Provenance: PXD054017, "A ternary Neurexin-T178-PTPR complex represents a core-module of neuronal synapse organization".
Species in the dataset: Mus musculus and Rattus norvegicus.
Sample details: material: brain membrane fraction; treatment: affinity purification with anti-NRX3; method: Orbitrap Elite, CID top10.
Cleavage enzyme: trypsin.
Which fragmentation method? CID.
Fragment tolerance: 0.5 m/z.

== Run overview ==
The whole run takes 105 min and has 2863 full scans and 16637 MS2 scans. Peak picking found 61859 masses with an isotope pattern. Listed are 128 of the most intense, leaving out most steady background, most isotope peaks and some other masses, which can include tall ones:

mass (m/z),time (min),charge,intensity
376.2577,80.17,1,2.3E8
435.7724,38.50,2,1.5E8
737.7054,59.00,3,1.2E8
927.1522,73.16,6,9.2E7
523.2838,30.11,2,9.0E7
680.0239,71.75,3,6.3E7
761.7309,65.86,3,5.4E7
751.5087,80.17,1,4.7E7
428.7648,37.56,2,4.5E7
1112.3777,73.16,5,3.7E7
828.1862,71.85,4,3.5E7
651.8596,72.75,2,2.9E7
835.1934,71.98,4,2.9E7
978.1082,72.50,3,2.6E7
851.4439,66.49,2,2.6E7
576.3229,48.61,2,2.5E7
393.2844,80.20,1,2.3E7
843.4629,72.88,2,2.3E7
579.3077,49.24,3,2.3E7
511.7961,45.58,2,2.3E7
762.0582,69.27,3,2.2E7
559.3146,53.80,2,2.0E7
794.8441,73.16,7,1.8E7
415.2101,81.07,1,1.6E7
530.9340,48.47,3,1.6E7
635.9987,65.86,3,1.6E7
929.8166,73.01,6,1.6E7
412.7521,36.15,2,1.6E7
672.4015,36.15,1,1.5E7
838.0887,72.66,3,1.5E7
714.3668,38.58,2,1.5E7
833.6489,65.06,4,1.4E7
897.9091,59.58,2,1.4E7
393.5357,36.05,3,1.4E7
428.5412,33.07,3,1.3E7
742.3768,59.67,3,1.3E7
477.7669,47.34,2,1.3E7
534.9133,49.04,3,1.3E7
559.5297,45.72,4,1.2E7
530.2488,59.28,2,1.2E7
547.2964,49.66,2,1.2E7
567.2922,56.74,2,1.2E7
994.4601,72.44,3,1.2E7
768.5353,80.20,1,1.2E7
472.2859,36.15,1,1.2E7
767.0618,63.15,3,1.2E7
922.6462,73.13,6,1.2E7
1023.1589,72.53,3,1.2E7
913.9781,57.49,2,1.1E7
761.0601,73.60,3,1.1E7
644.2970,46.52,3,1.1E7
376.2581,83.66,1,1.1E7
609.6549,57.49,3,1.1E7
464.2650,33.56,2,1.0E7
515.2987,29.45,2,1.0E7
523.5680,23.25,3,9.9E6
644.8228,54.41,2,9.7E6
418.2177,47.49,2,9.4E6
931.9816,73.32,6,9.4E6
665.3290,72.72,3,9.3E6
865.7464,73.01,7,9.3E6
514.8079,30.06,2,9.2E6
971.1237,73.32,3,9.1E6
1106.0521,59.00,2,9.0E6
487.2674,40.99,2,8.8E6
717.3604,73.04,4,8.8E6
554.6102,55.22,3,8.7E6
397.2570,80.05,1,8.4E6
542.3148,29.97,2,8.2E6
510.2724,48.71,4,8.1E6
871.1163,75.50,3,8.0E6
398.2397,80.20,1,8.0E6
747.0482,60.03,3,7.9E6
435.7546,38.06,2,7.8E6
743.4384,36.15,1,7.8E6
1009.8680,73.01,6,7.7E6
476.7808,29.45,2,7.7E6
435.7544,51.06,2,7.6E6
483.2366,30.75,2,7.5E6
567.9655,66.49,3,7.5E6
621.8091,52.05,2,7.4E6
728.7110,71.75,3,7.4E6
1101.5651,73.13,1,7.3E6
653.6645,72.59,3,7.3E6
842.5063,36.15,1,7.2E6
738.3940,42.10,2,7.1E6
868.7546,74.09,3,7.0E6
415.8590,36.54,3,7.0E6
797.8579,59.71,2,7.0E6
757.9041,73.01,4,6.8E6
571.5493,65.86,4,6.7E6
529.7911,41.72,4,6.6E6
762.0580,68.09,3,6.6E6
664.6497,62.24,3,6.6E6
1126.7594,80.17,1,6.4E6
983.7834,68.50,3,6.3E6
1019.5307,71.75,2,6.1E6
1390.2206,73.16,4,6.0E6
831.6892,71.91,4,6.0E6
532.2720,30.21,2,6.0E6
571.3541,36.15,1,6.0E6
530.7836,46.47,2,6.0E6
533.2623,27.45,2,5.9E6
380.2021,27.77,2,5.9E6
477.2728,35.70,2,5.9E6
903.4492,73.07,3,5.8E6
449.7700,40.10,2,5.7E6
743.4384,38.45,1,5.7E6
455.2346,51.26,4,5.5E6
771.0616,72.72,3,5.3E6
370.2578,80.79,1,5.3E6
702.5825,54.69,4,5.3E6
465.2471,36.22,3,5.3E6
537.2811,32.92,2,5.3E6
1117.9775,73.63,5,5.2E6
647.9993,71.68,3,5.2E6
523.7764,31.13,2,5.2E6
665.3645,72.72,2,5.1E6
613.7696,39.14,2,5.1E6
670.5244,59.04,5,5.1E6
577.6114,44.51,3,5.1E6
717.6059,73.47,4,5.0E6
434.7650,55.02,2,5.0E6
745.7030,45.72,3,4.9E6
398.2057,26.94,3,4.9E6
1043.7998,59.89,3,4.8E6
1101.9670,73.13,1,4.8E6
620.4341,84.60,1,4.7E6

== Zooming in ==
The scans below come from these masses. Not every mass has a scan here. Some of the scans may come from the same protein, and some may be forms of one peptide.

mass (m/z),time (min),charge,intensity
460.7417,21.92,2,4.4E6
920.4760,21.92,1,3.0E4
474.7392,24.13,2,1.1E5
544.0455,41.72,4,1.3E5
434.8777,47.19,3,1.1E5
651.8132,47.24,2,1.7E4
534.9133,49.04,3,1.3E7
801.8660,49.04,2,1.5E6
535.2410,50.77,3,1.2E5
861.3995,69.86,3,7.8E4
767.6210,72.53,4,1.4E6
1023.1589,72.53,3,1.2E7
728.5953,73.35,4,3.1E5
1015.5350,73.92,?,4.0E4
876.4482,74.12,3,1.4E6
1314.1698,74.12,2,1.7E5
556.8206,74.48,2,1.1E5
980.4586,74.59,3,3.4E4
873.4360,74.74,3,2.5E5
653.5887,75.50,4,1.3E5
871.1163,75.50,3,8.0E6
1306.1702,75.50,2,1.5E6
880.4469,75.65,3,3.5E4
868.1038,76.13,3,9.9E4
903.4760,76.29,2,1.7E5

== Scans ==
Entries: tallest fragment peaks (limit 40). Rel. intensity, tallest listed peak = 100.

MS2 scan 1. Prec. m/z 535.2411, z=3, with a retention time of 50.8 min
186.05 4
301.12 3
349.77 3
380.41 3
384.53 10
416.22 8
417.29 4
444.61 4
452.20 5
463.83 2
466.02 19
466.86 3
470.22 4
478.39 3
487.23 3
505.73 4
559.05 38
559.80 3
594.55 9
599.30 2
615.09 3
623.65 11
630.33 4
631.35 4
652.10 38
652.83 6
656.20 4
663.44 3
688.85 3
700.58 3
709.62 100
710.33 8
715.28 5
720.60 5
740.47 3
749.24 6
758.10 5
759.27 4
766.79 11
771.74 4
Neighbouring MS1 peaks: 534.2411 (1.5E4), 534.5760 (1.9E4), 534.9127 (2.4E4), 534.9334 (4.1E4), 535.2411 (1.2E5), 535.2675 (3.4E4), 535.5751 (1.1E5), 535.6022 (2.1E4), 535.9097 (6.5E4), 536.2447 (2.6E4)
Assignment: ANDGEWYHVDIQ[Deamidated]R
How sure: good, 85%
Protein: Neurexin-3 (Nrxn3, Q6P9K9)
Labelled peaks: 384.53 -> y6++; 466.02 -> y7++; 559.05 -> y8++; 623.65 -> y9++; 652.10 -> y10++; 709.62 -> y11++; 766.79 -> y12++; 186.05 -> b2; 301.12 -> b3; 594.55 -> b10++; 715.28 -> b12++

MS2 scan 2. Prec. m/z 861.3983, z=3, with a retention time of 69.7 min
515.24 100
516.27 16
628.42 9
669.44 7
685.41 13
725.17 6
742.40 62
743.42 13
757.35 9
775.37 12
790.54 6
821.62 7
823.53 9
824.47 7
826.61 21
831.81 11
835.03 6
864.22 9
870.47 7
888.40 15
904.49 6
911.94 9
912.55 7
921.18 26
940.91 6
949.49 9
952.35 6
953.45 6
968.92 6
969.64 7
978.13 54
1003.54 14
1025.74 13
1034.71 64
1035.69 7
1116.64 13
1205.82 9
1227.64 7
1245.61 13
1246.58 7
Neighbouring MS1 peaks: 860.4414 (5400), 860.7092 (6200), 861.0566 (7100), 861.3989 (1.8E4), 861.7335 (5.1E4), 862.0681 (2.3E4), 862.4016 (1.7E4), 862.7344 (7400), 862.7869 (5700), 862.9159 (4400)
Assignment: TASGESEILDLEGDM[Oxidation]YLGGLPENR
How sure: good, 90%
Protein: Neurexin-3 (Nrxn3, Q6P9K9)
Labelled peaks: 515.24 -> y4; 628.42 -> y5; 685.41 -> y6; 742.40 -> y7; 669.44 -> y12++; 790.54 -> y14++; 904.49 -> y16++; 1205.82 -> y22++; 775.37 -> b8; 888.40 -> b9; 1003.54 -> b10; 1116.64 -> b11; 1245.61 -> b12; 864.22 -> b16++; 921.18 -> b17++; 949.49 -> b18++; 978.13 -> b19++; 1034.71 -> b20++; 757.35 -> b8-H2O; 870.47 -> b9-H2O; 1227.64 -> b12-H2O; 911.94 -> b17-H2O++; 968.92 -> b19-H2O++; 1025.74 -> y18++ or b20-H2O++; 516.27 -> y4 isotope; 743.42 -> y7 isotope; 1246.58 -> b12 isotope

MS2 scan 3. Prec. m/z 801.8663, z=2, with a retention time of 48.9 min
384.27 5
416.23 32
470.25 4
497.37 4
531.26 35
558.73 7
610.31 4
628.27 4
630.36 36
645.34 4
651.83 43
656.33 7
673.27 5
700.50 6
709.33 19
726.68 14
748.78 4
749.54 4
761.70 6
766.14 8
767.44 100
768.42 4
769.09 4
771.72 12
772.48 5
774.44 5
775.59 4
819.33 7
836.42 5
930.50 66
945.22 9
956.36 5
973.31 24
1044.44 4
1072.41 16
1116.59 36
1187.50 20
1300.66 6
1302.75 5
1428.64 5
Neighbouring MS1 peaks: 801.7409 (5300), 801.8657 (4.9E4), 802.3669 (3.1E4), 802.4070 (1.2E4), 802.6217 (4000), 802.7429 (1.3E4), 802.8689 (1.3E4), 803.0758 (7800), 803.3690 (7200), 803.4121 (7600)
Against scan 1, this peptide measures about 0.98 Da lighter. The peaks in common include scan 1's y6++, y8++, y10++ and y11++.
Assignment: ANDGEWYHVDIQR
How sure: firm, 99%
Protein: Neurexin-3 (Nrxn3, Q6P9K9)
Labelled peaks: 416.23 -> y3; 531.26 -> y4; 630.36 -> y5; 767.44 -> y6; 384.27 -> y6++; 930.50 -> y7; 1116.59 -> y8; 558.73 -> y8++; 1302.75 -> y10; 651.83 -> y10++; 709.33 -> y11++; 673.27 -> b6; 836.42 -> b7; 973.31 -> b8; 1072.41 -> b9; 1187.50 -> b10; 1300.66 -> b11; 1428.64 -> b12; 749.54 -> y6-H2O; 470.25 -> b5-NH3; 656.33 -> b6-NH3; 819.33 -> b7-NH3; 956.36 -> b8-NH3; 645.34 -> a6; 1044.44 -> a9; 768.42 -> y6 isotope

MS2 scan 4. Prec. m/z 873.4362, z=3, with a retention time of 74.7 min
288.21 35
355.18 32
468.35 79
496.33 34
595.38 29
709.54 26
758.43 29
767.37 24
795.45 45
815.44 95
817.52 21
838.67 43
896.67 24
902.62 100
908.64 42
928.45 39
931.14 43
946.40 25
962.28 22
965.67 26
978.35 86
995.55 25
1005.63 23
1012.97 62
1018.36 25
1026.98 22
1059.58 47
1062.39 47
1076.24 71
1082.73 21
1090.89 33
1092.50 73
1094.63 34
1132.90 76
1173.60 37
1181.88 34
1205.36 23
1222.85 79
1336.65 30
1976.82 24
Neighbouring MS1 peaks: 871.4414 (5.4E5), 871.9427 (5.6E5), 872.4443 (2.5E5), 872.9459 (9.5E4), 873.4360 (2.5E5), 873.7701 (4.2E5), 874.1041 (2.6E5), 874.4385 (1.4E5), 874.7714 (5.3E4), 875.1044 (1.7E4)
Assignment: AGLILPTELWTAM[Oxidation]LNYGYVGC[Trioxidation]IR
How sure: good, 85%
Protein: Neurexin-3 (Nrxn3, Q6P9K9)
Labelled peaks: 288.21 -> y2; 496.33 -> y4; 595.38 -> y5; 758.43 -> y6; 815.44 -> y7; 978.35 -> y8; 1092.50 -> y9; 1076.24 -> y18++; 1132.90 -> y19++; 355.18 -> b4; 468.35 -> b5; 795.45 -> b8; 908.64 -> b9; 1094.63 -> b10; 902.62 -> b16++; 931.14 -> b17++; 1012.97 -> b18++; 1062.39 -> b19++; 1090.89 -> b20++; 1222.85 -> b22++; 1018.36 -> y17-H2O++

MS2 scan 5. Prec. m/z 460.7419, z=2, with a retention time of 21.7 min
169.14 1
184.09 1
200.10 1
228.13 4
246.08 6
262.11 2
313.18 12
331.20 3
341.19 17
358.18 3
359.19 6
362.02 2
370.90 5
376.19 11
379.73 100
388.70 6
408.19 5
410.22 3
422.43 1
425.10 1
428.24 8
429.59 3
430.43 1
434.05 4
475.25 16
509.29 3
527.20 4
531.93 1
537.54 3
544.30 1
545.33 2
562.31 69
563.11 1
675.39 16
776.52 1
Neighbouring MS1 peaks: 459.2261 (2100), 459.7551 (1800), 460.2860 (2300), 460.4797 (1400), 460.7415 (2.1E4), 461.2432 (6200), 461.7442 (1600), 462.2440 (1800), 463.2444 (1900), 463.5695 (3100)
Assignment: SGTISVNSR
How sure: firm, 99%
Protein: Neurexin-3 (Nrxn3, Q6P9K9)
Labelled peaks: 262.11 -> y2; 376.19 -> y3; 475.25 -> y4; 562.31 -> y5; 675.39 -> y6; 388.70 -> y7++; 246.08 -> b3; 358.18 -> y3-H2O; 379.73 -> y7-H2O++; 408.19 -> y8-H2O++; 228.13 -> b3-H2O; 341.19 -> b4-H2O; 428.24 -> b5-H2O; 527.20 -> b6-H2O; 331.20 -> a4

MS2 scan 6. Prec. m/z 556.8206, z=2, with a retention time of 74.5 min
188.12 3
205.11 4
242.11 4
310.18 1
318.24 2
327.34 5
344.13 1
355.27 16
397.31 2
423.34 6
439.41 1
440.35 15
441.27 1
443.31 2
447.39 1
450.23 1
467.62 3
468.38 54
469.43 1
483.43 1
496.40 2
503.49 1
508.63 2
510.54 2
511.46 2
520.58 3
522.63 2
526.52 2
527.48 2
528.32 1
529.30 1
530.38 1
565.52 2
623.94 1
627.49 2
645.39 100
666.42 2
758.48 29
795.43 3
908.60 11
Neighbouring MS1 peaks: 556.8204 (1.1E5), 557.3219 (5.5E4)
Compared with scan 4, the neutral mass is about 1505.66 Da lighter. Recurring here: scan 4's b4, b5, b8 and b9.
Assignment: AGLILPTELW
How sure: firm, 99%
Protein: Neurexin-3 (Nrxn3, Q6P9K9)
Labelled peaks: 205.11 -> y1; 645.39 -> y5; 758.48 -> y6; 242.11 -> b3; 355.27 -> b4; 468.38 -> b5; 795.43 -> b8; 908.60 -> b9; 188.12 -> y1-NH3; 327.34 -> a4; 440.35 -> a5; 469.43 -> b5 isotope

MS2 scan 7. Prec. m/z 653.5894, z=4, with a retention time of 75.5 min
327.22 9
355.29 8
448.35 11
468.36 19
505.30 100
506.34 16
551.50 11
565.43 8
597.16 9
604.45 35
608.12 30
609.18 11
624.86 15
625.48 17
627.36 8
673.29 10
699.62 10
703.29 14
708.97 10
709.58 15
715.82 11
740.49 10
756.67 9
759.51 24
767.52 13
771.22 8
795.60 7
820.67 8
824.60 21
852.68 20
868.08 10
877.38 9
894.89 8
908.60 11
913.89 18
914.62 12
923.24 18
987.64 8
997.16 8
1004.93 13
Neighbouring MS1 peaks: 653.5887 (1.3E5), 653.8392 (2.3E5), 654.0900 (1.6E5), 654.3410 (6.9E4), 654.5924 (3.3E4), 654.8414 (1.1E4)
Against scan 6, the neutral mass is about 1498.70 Da heavier. The peaks in common include that scan's b4, b5, b8 and b9.
Assignment: AGLILPTELWTAMLNYGYVGC[Carbamidomethyl]IR
How sure: firm, 99%
Protein: Neurexin-3 (Nrxn3, Q6P9K9)
Labelled peaks: 448.35 -> y3; 505.30 -> y4; 604.45 -> y5; 767.52 -> y6; 824.60 -> y7; 987.64 -> y8; 551.50 -> y9++; 608.12 -> y10++; 673.29 -> y11++; 708.97 -> y12++; 759.51 -> y13++; 852.68 -> y14++; 355.29 -> b4; 468.36 -> b5; 565.43 -> b6; 795.60 -> b8; 908.60 -> b9; 699.62 -> b13++; 894.89 -> b16++; 923.24 -> b17++; 1004.93 -> b18++; 506.34 -> y4 isotope

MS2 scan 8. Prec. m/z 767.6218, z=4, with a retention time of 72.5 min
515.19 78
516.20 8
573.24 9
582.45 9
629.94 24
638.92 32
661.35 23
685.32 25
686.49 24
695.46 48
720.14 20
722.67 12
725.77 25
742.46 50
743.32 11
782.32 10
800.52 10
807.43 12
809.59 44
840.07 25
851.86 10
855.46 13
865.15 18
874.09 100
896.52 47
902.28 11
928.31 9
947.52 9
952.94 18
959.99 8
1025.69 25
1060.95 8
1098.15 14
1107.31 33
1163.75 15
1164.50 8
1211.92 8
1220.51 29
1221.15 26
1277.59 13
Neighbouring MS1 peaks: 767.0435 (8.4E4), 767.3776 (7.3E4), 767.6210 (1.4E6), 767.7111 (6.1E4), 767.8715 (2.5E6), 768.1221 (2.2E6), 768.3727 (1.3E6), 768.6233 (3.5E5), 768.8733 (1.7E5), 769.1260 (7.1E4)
Against scan 2, this peptide measures about 485.29 Da heavier. Shared peaks include scan 2's y4, y6 and y7. Moved by the same mass, divided by the ion's charge: scan 2's b16++ to 1107.31 (b20++ here), b17++ to 1163.75 (b21++ here), b19++ to 1220.51 (b23++ here), b20++ to 1277.59 (b24++ here).
Assignment: RTPFTASGESEILDLEGDMYLGGLPENR
How sure: firm, 99%
Protein: Neurexin-3 (Nrxn3, Q6P9K9)
Labelled peaks: 515.19 -> y4; 685.32 -> y6; 742.46 -> y7; 855.46 -> y8; 661.35 -> y12++; 782.32 -> y14++; 840.07 -> y15++; 896.52 -> y16++; 952.94 -> y17++; 1060.95 -> y19++; 947.52 -> b9; 582.45 -> b11++; 638.92 -> b12++; 695.46 -> b13++; 809.59 -> b15++; 874.09 -> b16++; 902.28 -> b17++; 959.99 -> b18++; 1025.69 -> b19++; 1107.31 -> b20++; 1163.75 -> b21++; 1220.51 -> b23++; 1277.59 -> b24++; 865.15 -> b16-H2O++; 1098.15 -> b20-H2O++; 800.52 -> b15-H2O++ or b8-H2O; 516.20 -> y4 isotope; 743.32 -> y7 isotope

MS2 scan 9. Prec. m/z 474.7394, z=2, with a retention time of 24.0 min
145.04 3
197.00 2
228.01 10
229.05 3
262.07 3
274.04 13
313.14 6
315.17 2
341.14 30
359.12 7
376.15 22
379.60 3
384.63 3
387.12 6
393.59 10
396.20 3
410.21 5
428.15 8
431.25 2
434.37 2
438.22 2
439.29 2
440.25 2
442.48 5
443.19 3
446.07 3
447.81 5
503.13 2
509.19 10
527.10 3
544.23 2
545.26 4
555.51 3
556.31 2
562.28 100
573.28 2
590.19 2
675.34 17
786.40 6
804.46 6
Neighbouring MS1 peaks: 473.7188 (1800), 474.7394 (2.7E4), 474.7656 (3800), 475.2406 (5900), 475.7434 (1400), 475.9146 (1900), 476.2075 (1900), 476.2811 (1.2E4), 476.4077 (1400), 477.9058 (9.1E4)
Relative to scan 5, this peptide measures about 28.00 Da heavier. Shared peaks include that scan's y2, y3, y5 and y6. Moved by the same mass: that scan's b3 to 274.04.
Assignment: SGT[Formyl]ISVNSR
How sure: good, 85%
Protein: Neurexin-3 (Nrxn3, Q6P9K9)
Labelled peaks: 262.07 -> y2; 376.15 -> y3; 562.28 -> y5; 675.34 -> y6; 804.46 -> y7; 145.04 -> b2; 274.04 -> b3; 387.12 -> b4; 573.28 -> b6; 544.23 -> y5-H2O; 786.40 -> y7-H2O; 393.59 -> y7-H2O++

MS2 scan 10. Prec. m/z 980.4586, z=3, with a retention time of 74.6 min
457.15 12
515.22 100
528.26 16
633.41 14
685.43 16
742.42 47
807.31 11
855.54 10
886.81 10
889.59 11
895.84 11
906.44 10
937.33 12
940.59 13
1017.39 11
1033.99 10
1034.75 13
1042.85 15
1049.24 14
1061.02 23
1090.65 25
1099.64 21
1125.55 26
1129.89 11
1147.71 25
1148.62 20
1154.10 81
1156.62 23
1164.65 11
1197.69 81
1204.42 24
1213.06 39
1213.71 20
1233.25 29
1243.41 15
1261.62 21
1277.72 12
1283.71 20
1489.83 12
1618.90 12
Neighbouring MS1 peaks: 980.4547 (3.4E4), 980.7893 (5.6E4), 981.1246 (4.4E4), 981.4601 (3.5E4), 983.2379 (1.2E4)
Assignment: [Formyl]-TPFTASGESEILDLEGDMYLGGLPENR
How sure: tentative, 40%
Could also be: T[Formyl]PFTASGESEILDLEGDMYLGGLPENR - speculative, 25%; TPFT[Formyl]ASGESEILDLEGDMYLGGLPENR - speculative, 15%
Protein: Neurexin-3 (Nrxn3, Q6P9K9)
Labelled peaks (best match): 515.22 -> y4; 685.43 -> y6; 742.42 -> y7; 855.54 -> y8; 1061.02 -> y19++; 1125.55 -> y20++; 1154.10 -> y21++; 1197.69 -> y22++; 1233.25 -> y23++; 1283.71 -> y24++; 633.41 -> b6; 906.44 -> b9; 1261.62 -> b12; 1489.83 -> b14; 1618.90 -> b15; 1042.85 -> b19++; 1099.64 -> b20++; 1156.62 -> b22++; 1213.06 -> b23++; 528.26 -> b5-H2O; 1033.99 -> b19-H2O++; 1090.65 -> b20-H2O++; 1147.71 -> b22-H2O++; 1017.39 -> b10-H2O or y18++

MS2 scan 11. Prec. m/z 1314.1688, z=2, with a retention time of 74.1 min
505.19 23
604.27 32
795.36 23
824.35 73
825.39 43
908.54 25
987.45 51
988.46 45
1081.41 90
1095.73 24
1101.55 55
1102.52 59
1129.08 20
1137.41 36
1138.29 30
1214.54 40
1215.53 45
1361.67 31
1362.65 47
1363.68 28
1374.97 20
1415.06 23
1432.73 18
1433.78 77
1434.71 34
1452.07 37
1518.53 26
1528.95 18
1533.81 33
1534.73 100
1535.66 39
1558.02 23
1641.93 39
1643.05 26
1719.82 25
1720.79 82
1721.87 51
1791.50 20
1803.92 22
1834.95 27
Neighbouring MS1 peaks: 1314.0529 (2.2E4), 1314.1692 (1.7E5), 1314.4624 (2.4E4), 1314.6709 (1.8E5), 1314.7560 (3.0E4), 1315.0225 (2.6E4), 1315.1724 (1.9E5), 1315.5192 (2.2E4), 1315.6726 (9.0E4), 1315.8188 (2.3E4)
Relative to scan 4, this peptide measures about 9.04 Da heavier. Recurring here: that scan's b8 and b9. Shifted by that mass: that scan's y4 to 505.19, y5 to 604.27, y7 to 824.35, y8 to 987.45, y9 to 1101.55.
Assignment: AGLILPTELWTAM[Oxidation]LNYGYVGC[Carbamidomethyl]IR
How sure: firm, 99%
Protein: Neurexin-3 (Nrxn3, Q6P9K9)
Labelled peaks: 505.19 -> y4; 604.27 -> y5; 824.35 -> y7; 987.45 -> y8; 1101.55 -> y9; 1214.54 -> y10; 1361.67 -> y11; 1432.73 -> y12; 1533.81 -> y13; 1719.82 -> y14; 1137.41 -> y19++; 795.36 -> b8; 908.54 -> b9; 1803.92 -> b16; 825.39 -> y7 isotope

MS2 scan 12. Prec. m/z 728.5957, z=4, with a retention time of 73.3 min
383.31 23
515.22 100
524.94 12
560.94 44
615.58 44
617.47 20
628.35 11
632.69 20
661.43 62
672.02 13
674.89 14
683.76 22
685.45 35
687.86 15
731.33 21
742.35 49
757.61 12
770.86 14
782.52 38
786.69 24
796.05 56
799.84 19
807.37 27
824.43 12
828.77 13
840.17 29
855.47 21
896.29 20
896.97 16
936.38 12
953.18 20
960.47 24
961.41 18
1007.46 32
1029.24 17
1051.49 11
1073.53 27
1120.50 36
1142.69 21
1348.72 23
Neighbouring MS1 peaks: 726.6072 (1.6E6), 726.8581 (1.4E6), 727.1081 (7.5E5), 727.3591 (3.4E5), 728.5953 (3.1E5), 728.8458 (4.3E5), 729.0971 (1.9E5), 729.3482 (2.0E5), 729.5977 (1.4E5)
Relative to scan 8, this peptide measures about 156.10 Da lighter. Shared peaks include that scan's y6, y7, y8, y12++, y14++, y15++, y16++ and y17++. Shifted by that mass, divided by the ion's charge: scan 8's b12++ to 560.94 (b11++ here), b13++ to 617.47 (b12++ here), b15++ to 731.33 (b14++ here), b16++ to 796.05 (b15++ here), b17++ to 824.43 (b16++ here).
Assignment: TPFTASGESEILDLEGDMYLGGLPENR
How sure: good, 90%
Protein: Neurexin-3 (Nrxn3, Q6P9K9)
Labelled peaks: 515.22 -> y4; 628.35 -> y5; 685.45 -> y6; 742.35 -> y7; 855.47 -> y8; 661.43 -> y12++; 782.52 -> y14++; 840.17 -> y15++; 896.29 -> y16++; 953.18 -> y17++; 1007.46 -> b10; 1120.50 -> b11; 560.94 -> b11++; 617.47 -> b12++; 1348.72 -> b13; 674.89 -> b13++; 731.33 -> b14++; 796.05 -> b15++; 824.43 -> b16++; 1029.24 -> b19++; 1142.69 -> b22++

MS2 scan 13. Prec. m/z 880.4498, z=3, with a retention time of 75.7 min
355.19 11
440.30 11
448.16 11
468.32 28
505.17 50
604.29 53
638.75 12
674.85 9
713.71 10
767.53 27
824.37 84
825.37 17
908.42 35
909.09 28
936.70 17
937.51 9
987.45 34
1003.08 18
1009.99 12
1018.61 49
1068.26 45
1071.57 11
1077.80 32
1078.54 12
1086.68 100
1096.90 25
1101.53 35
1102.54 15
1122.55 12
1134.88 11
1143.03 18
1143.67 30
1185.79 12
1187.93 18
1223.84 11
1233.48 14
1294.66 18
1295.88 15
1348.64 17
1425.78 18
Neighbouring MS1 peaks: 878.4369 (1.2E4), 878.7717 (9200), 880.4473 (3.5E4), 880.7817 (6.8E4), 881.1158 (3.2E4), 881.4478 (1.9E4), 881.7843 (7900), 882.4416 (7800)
Compared with scan 7, the neutral mass is about 28.00 Da heavier. Shared peaks include that scan's b4, b5, y3, y4, y5, y7 and y8. Shifted by that mass, divided by the ion's charge: that scan's b13++ to 713.71, b16++ to 908.42, b18++ to 1018.61.
Assignment: AGLILPT[Formyl]ELWTAMLNYGYVGC[Carbamidomethyl]IR
How sure: good, 85%
Protein: Neurexin-3 (Nrxn3, Q6P9K9)
Labelled peaks: 448.16 -> y3; 505.17 -> y4; 604.29 -> y5; 824.37 -> y7; 987.45 -> y8; 1101.53 -> y9; 909.09 -> y15++; 1086.68 -> y18++; 1143.03 -> y19++; 355.19 -> b4; 468.32 -> b5; 1122.55 -> b10; 1294.66 -> b12; 1425.78 -> b13; 713.71 -> b13++; 908.42 -> b16++; 1018.61 -> b18++; 1068.26 -> b19++; 1096.90 -> b20++; 1233.48 -> b22++; 638.75 -> b12-H2O++; 440.30 -> a5; 1009.99 -> b18-H2O++ or b18-NH3++; 825.37 -> y7 isotope; 1102.54 -> y9 isotope

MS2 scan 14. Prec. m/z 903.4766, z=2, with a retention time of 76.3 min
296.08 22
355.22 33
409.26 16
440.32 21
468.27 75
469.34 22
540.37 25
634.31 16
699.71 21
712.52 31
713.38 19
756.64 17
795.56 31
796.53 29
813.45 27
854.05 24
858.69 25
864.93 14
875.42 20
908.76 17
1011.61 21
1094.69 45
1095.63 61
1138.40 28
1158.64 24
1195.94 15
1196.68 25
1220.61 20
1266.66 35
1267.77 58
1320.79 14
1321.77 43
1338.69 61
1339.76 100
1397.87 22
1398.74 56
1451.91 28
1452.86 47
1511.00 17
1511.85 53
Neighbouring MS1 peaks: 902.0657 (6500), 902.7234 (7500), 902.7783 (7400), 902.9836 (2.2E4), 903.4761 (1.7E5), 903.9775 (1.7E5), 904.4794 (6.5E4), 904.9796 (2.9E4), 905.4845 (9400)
Relative to scan 6, the neutral mass is about 693.31 Da heavier. Shared peaks include scan 6's b4, b5, b8 and b9. Moved by the same mass: that scan's y5 to 1338.69 (y11 here), y6 to 1451.91 (y12 here).
Assignment: AGLILPTELWTAMLNY
How sure: firm, 99%
Protein: Neurexin-3 (Nrxn3, Q6P9K9)
Labelled peaks: 296.08 -> y2; 409.26 -> y3; 540.37 -> y4; 712.52 -> y6; 1011.61 -> y8; 1338.69 -> y11; 1451.91 -> y12; 355.22 -> b4; 468.27 -> b5; 795.56 -> b8; 908.76 -> b9; 1094.69 -> b10; 1195.94 -> b11; 1266.66 -> b12; 1397.87 -> b13; 1511.00 -> b14; 1320.79 -> y11-H2O; 440.32 -> a5; 469.34 -> b5 isotope

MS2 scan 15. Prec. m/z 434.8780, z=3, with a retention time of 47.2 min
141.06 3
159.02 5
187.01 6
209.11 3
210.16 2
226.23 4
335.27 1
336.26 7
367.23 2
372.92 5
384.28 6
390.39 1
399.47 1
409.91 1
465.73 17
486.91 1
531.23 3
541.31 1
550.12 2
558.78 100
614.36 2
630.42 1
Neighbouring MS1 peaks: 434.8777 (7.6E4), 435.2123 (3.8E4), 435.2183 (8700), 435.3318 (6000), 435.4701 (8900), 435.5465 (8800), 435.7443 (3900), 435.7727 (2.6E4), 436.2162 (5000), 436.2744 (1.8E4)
Compared with scan 3, the neutral mass is about 300.11 Da lighter. The peaks in common include that scan's y4, y6++ and y8++.
Assignment: GEWYHVDIQR
How sure: firm, 99%
Protein: Neurexin-3 (Nrxn3, Q6P9K9)
Labelled peaks: 531.23 -> y4; 384.28 -> y6++; 465.73 -> y7++; 558.78 -> y8++; 187.01 -> b2; 614.36 -> y9-H2O++

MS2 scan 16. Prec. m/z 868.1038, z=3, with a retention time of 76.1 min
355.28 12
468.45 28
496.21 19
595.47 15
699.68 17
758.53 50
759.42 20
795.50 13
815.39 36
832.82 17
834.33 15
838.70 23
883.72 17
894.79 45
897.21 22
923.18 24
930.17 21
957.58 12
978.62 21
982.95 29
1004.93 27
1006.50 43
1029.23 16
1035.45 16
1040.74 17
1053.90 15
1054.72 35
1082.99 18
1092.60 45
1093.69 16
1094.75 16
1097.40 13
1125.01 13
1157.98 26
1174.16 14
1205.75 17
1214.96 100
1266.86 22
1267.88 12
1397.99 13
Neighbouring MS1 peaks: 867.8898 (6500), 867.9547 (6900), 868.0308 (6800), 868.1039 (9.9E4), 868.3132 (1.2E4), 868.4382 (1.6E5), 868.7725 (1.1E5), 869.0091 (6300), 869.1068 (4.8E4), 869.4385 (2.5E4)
Relative to scan 7, this peptide measures about 9.04 Da lighter. The peaks in common include scan 7's b4, b5, b8, b13++, b16++, b17++ and b18++. Shifted by that mass: that scan's y4 to 496.21, y5 to 595.47, y6 to 758.53, y7 to 815.39, y8 to 978.62.
Assignment: AGLILPTELWTAMLNYGYVGC[Trioxidation]IR
How sure: good, 85%
Protein: Neurexin-3 (Nrxn3, Q6P9K9)
Labelled peaks: 496.21 -> y4; 595.47 -> y5; 758.53 -> y6; 815.39 -> y7; 978.62 -> y8; 1092.60 -> y9; 1205.75 -> y10; 1125.01 -> y19++; 355.28 -> b4; 468.45 -> b5; 795.50 -> b8; 1094.75 -> b10; 1266.86 -> b12; 1397.99 -> b13; 699.68 -> b13++; 894.79 -> b16++; 923.18 -> b17++; 1004.93 -> b18++; 1082.99 -> b20++; 1157.98 -> b21++; 1214.96 -> b22++; 759.42 -> y6 isotope; 1093.69 -> y9 isotope; 1267.88 -> b12 isotope

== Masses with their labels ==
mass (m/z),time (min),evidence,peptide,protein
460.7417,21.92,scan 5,SGTISVNSR,Nrxn3
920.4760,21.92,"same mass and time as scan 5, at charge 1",SGTISVNSR,Nrxn3
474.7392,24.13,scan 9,SGT[Formyl]ISVNSR,Nrxn3
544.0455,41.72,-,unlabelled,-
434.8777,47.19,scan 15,GEWYHVDIQR,Nrxn3
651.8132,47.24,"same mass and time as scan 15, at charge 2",GEWYHVDIQR,Nrxn3
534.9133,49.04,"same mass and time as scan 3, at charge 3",ANDGEWYHVDIQR,Nrxn3
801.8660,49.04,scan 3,ANDGEWYHVDIQR,Nrxn3
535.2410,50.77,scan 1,ANDGEWYHVDIQ[Deamidated]R,Nrxn3
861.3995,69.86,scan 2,TASGESEILDLEGDM[Oxidation]YLGGLPENR,Nrxn3
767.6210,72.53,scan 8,RTPFTASGESEILDLEGDMYLGGLPENR,Nrxn3
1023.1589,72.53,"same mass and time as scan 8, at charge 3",RTPFTASGESEILDLEGDMYLGGLPENR,Nrxn3
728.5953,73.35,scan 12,TPFTASGESEILDLEGDMYLGGLPENR,Nrxn3
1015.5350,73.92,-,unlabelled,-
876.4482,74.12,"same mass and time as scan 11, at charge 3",AGLILPTELWTAM[Oxidation]LNYGYVGC[Carbamidomethyl]IR,Nrxn3
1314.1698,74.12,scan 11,AGLILPTELWTAM[Oxidation]LNYGYVGC[Carbamidomethyl]IR,Nrxn3
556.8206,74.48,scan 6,AGLILPTELW,Nrxn3
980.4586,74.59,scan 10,[Formyl]-TPFTASGESEILDLEGDMYLGGLPENR (site uncertain),Nrxn3
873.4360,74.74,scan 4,AGLILPTELWTAM[Oxidation]LNYGYVGC[Trioxidation]IR,Nrxn3
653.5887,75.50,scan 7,AGLILPTELWTAMLNYGYVGC[Carbamidomethyl]IR,Nrxn3
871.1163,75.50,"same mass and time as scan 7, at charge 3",AGLILPTELWTAMLNYGYVGC[Carbamidomethyl]IR,Nrxn3
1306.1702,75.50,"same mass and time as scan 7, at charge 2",AGLILPTELWTAMLNYGYVGC[Carbamidomethyl]IR,Nrxn3
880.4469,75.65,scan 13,AGLILPT[Formyl]ELWTAMLNYGYVGC[Carbamidomethyl]IR,Nrxn3
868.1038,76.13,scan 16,AGLILPTELWTAMLNYGYVGC[Trioxidation]IR,Nrxn3
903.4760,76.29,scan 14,AGLILPTELWTAMLNY,Nrxn3

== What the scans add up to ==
- Scans 1, 2, 3, 4, 5, 6, 7, 8, 9, 10, 11, 12, 13, 14, 15 and 16: 9 peptides of Neurexin-3 (Nrxn3, Q6P9K9). These scans cover residues 537-549 and 553-612 of its 1571 residues.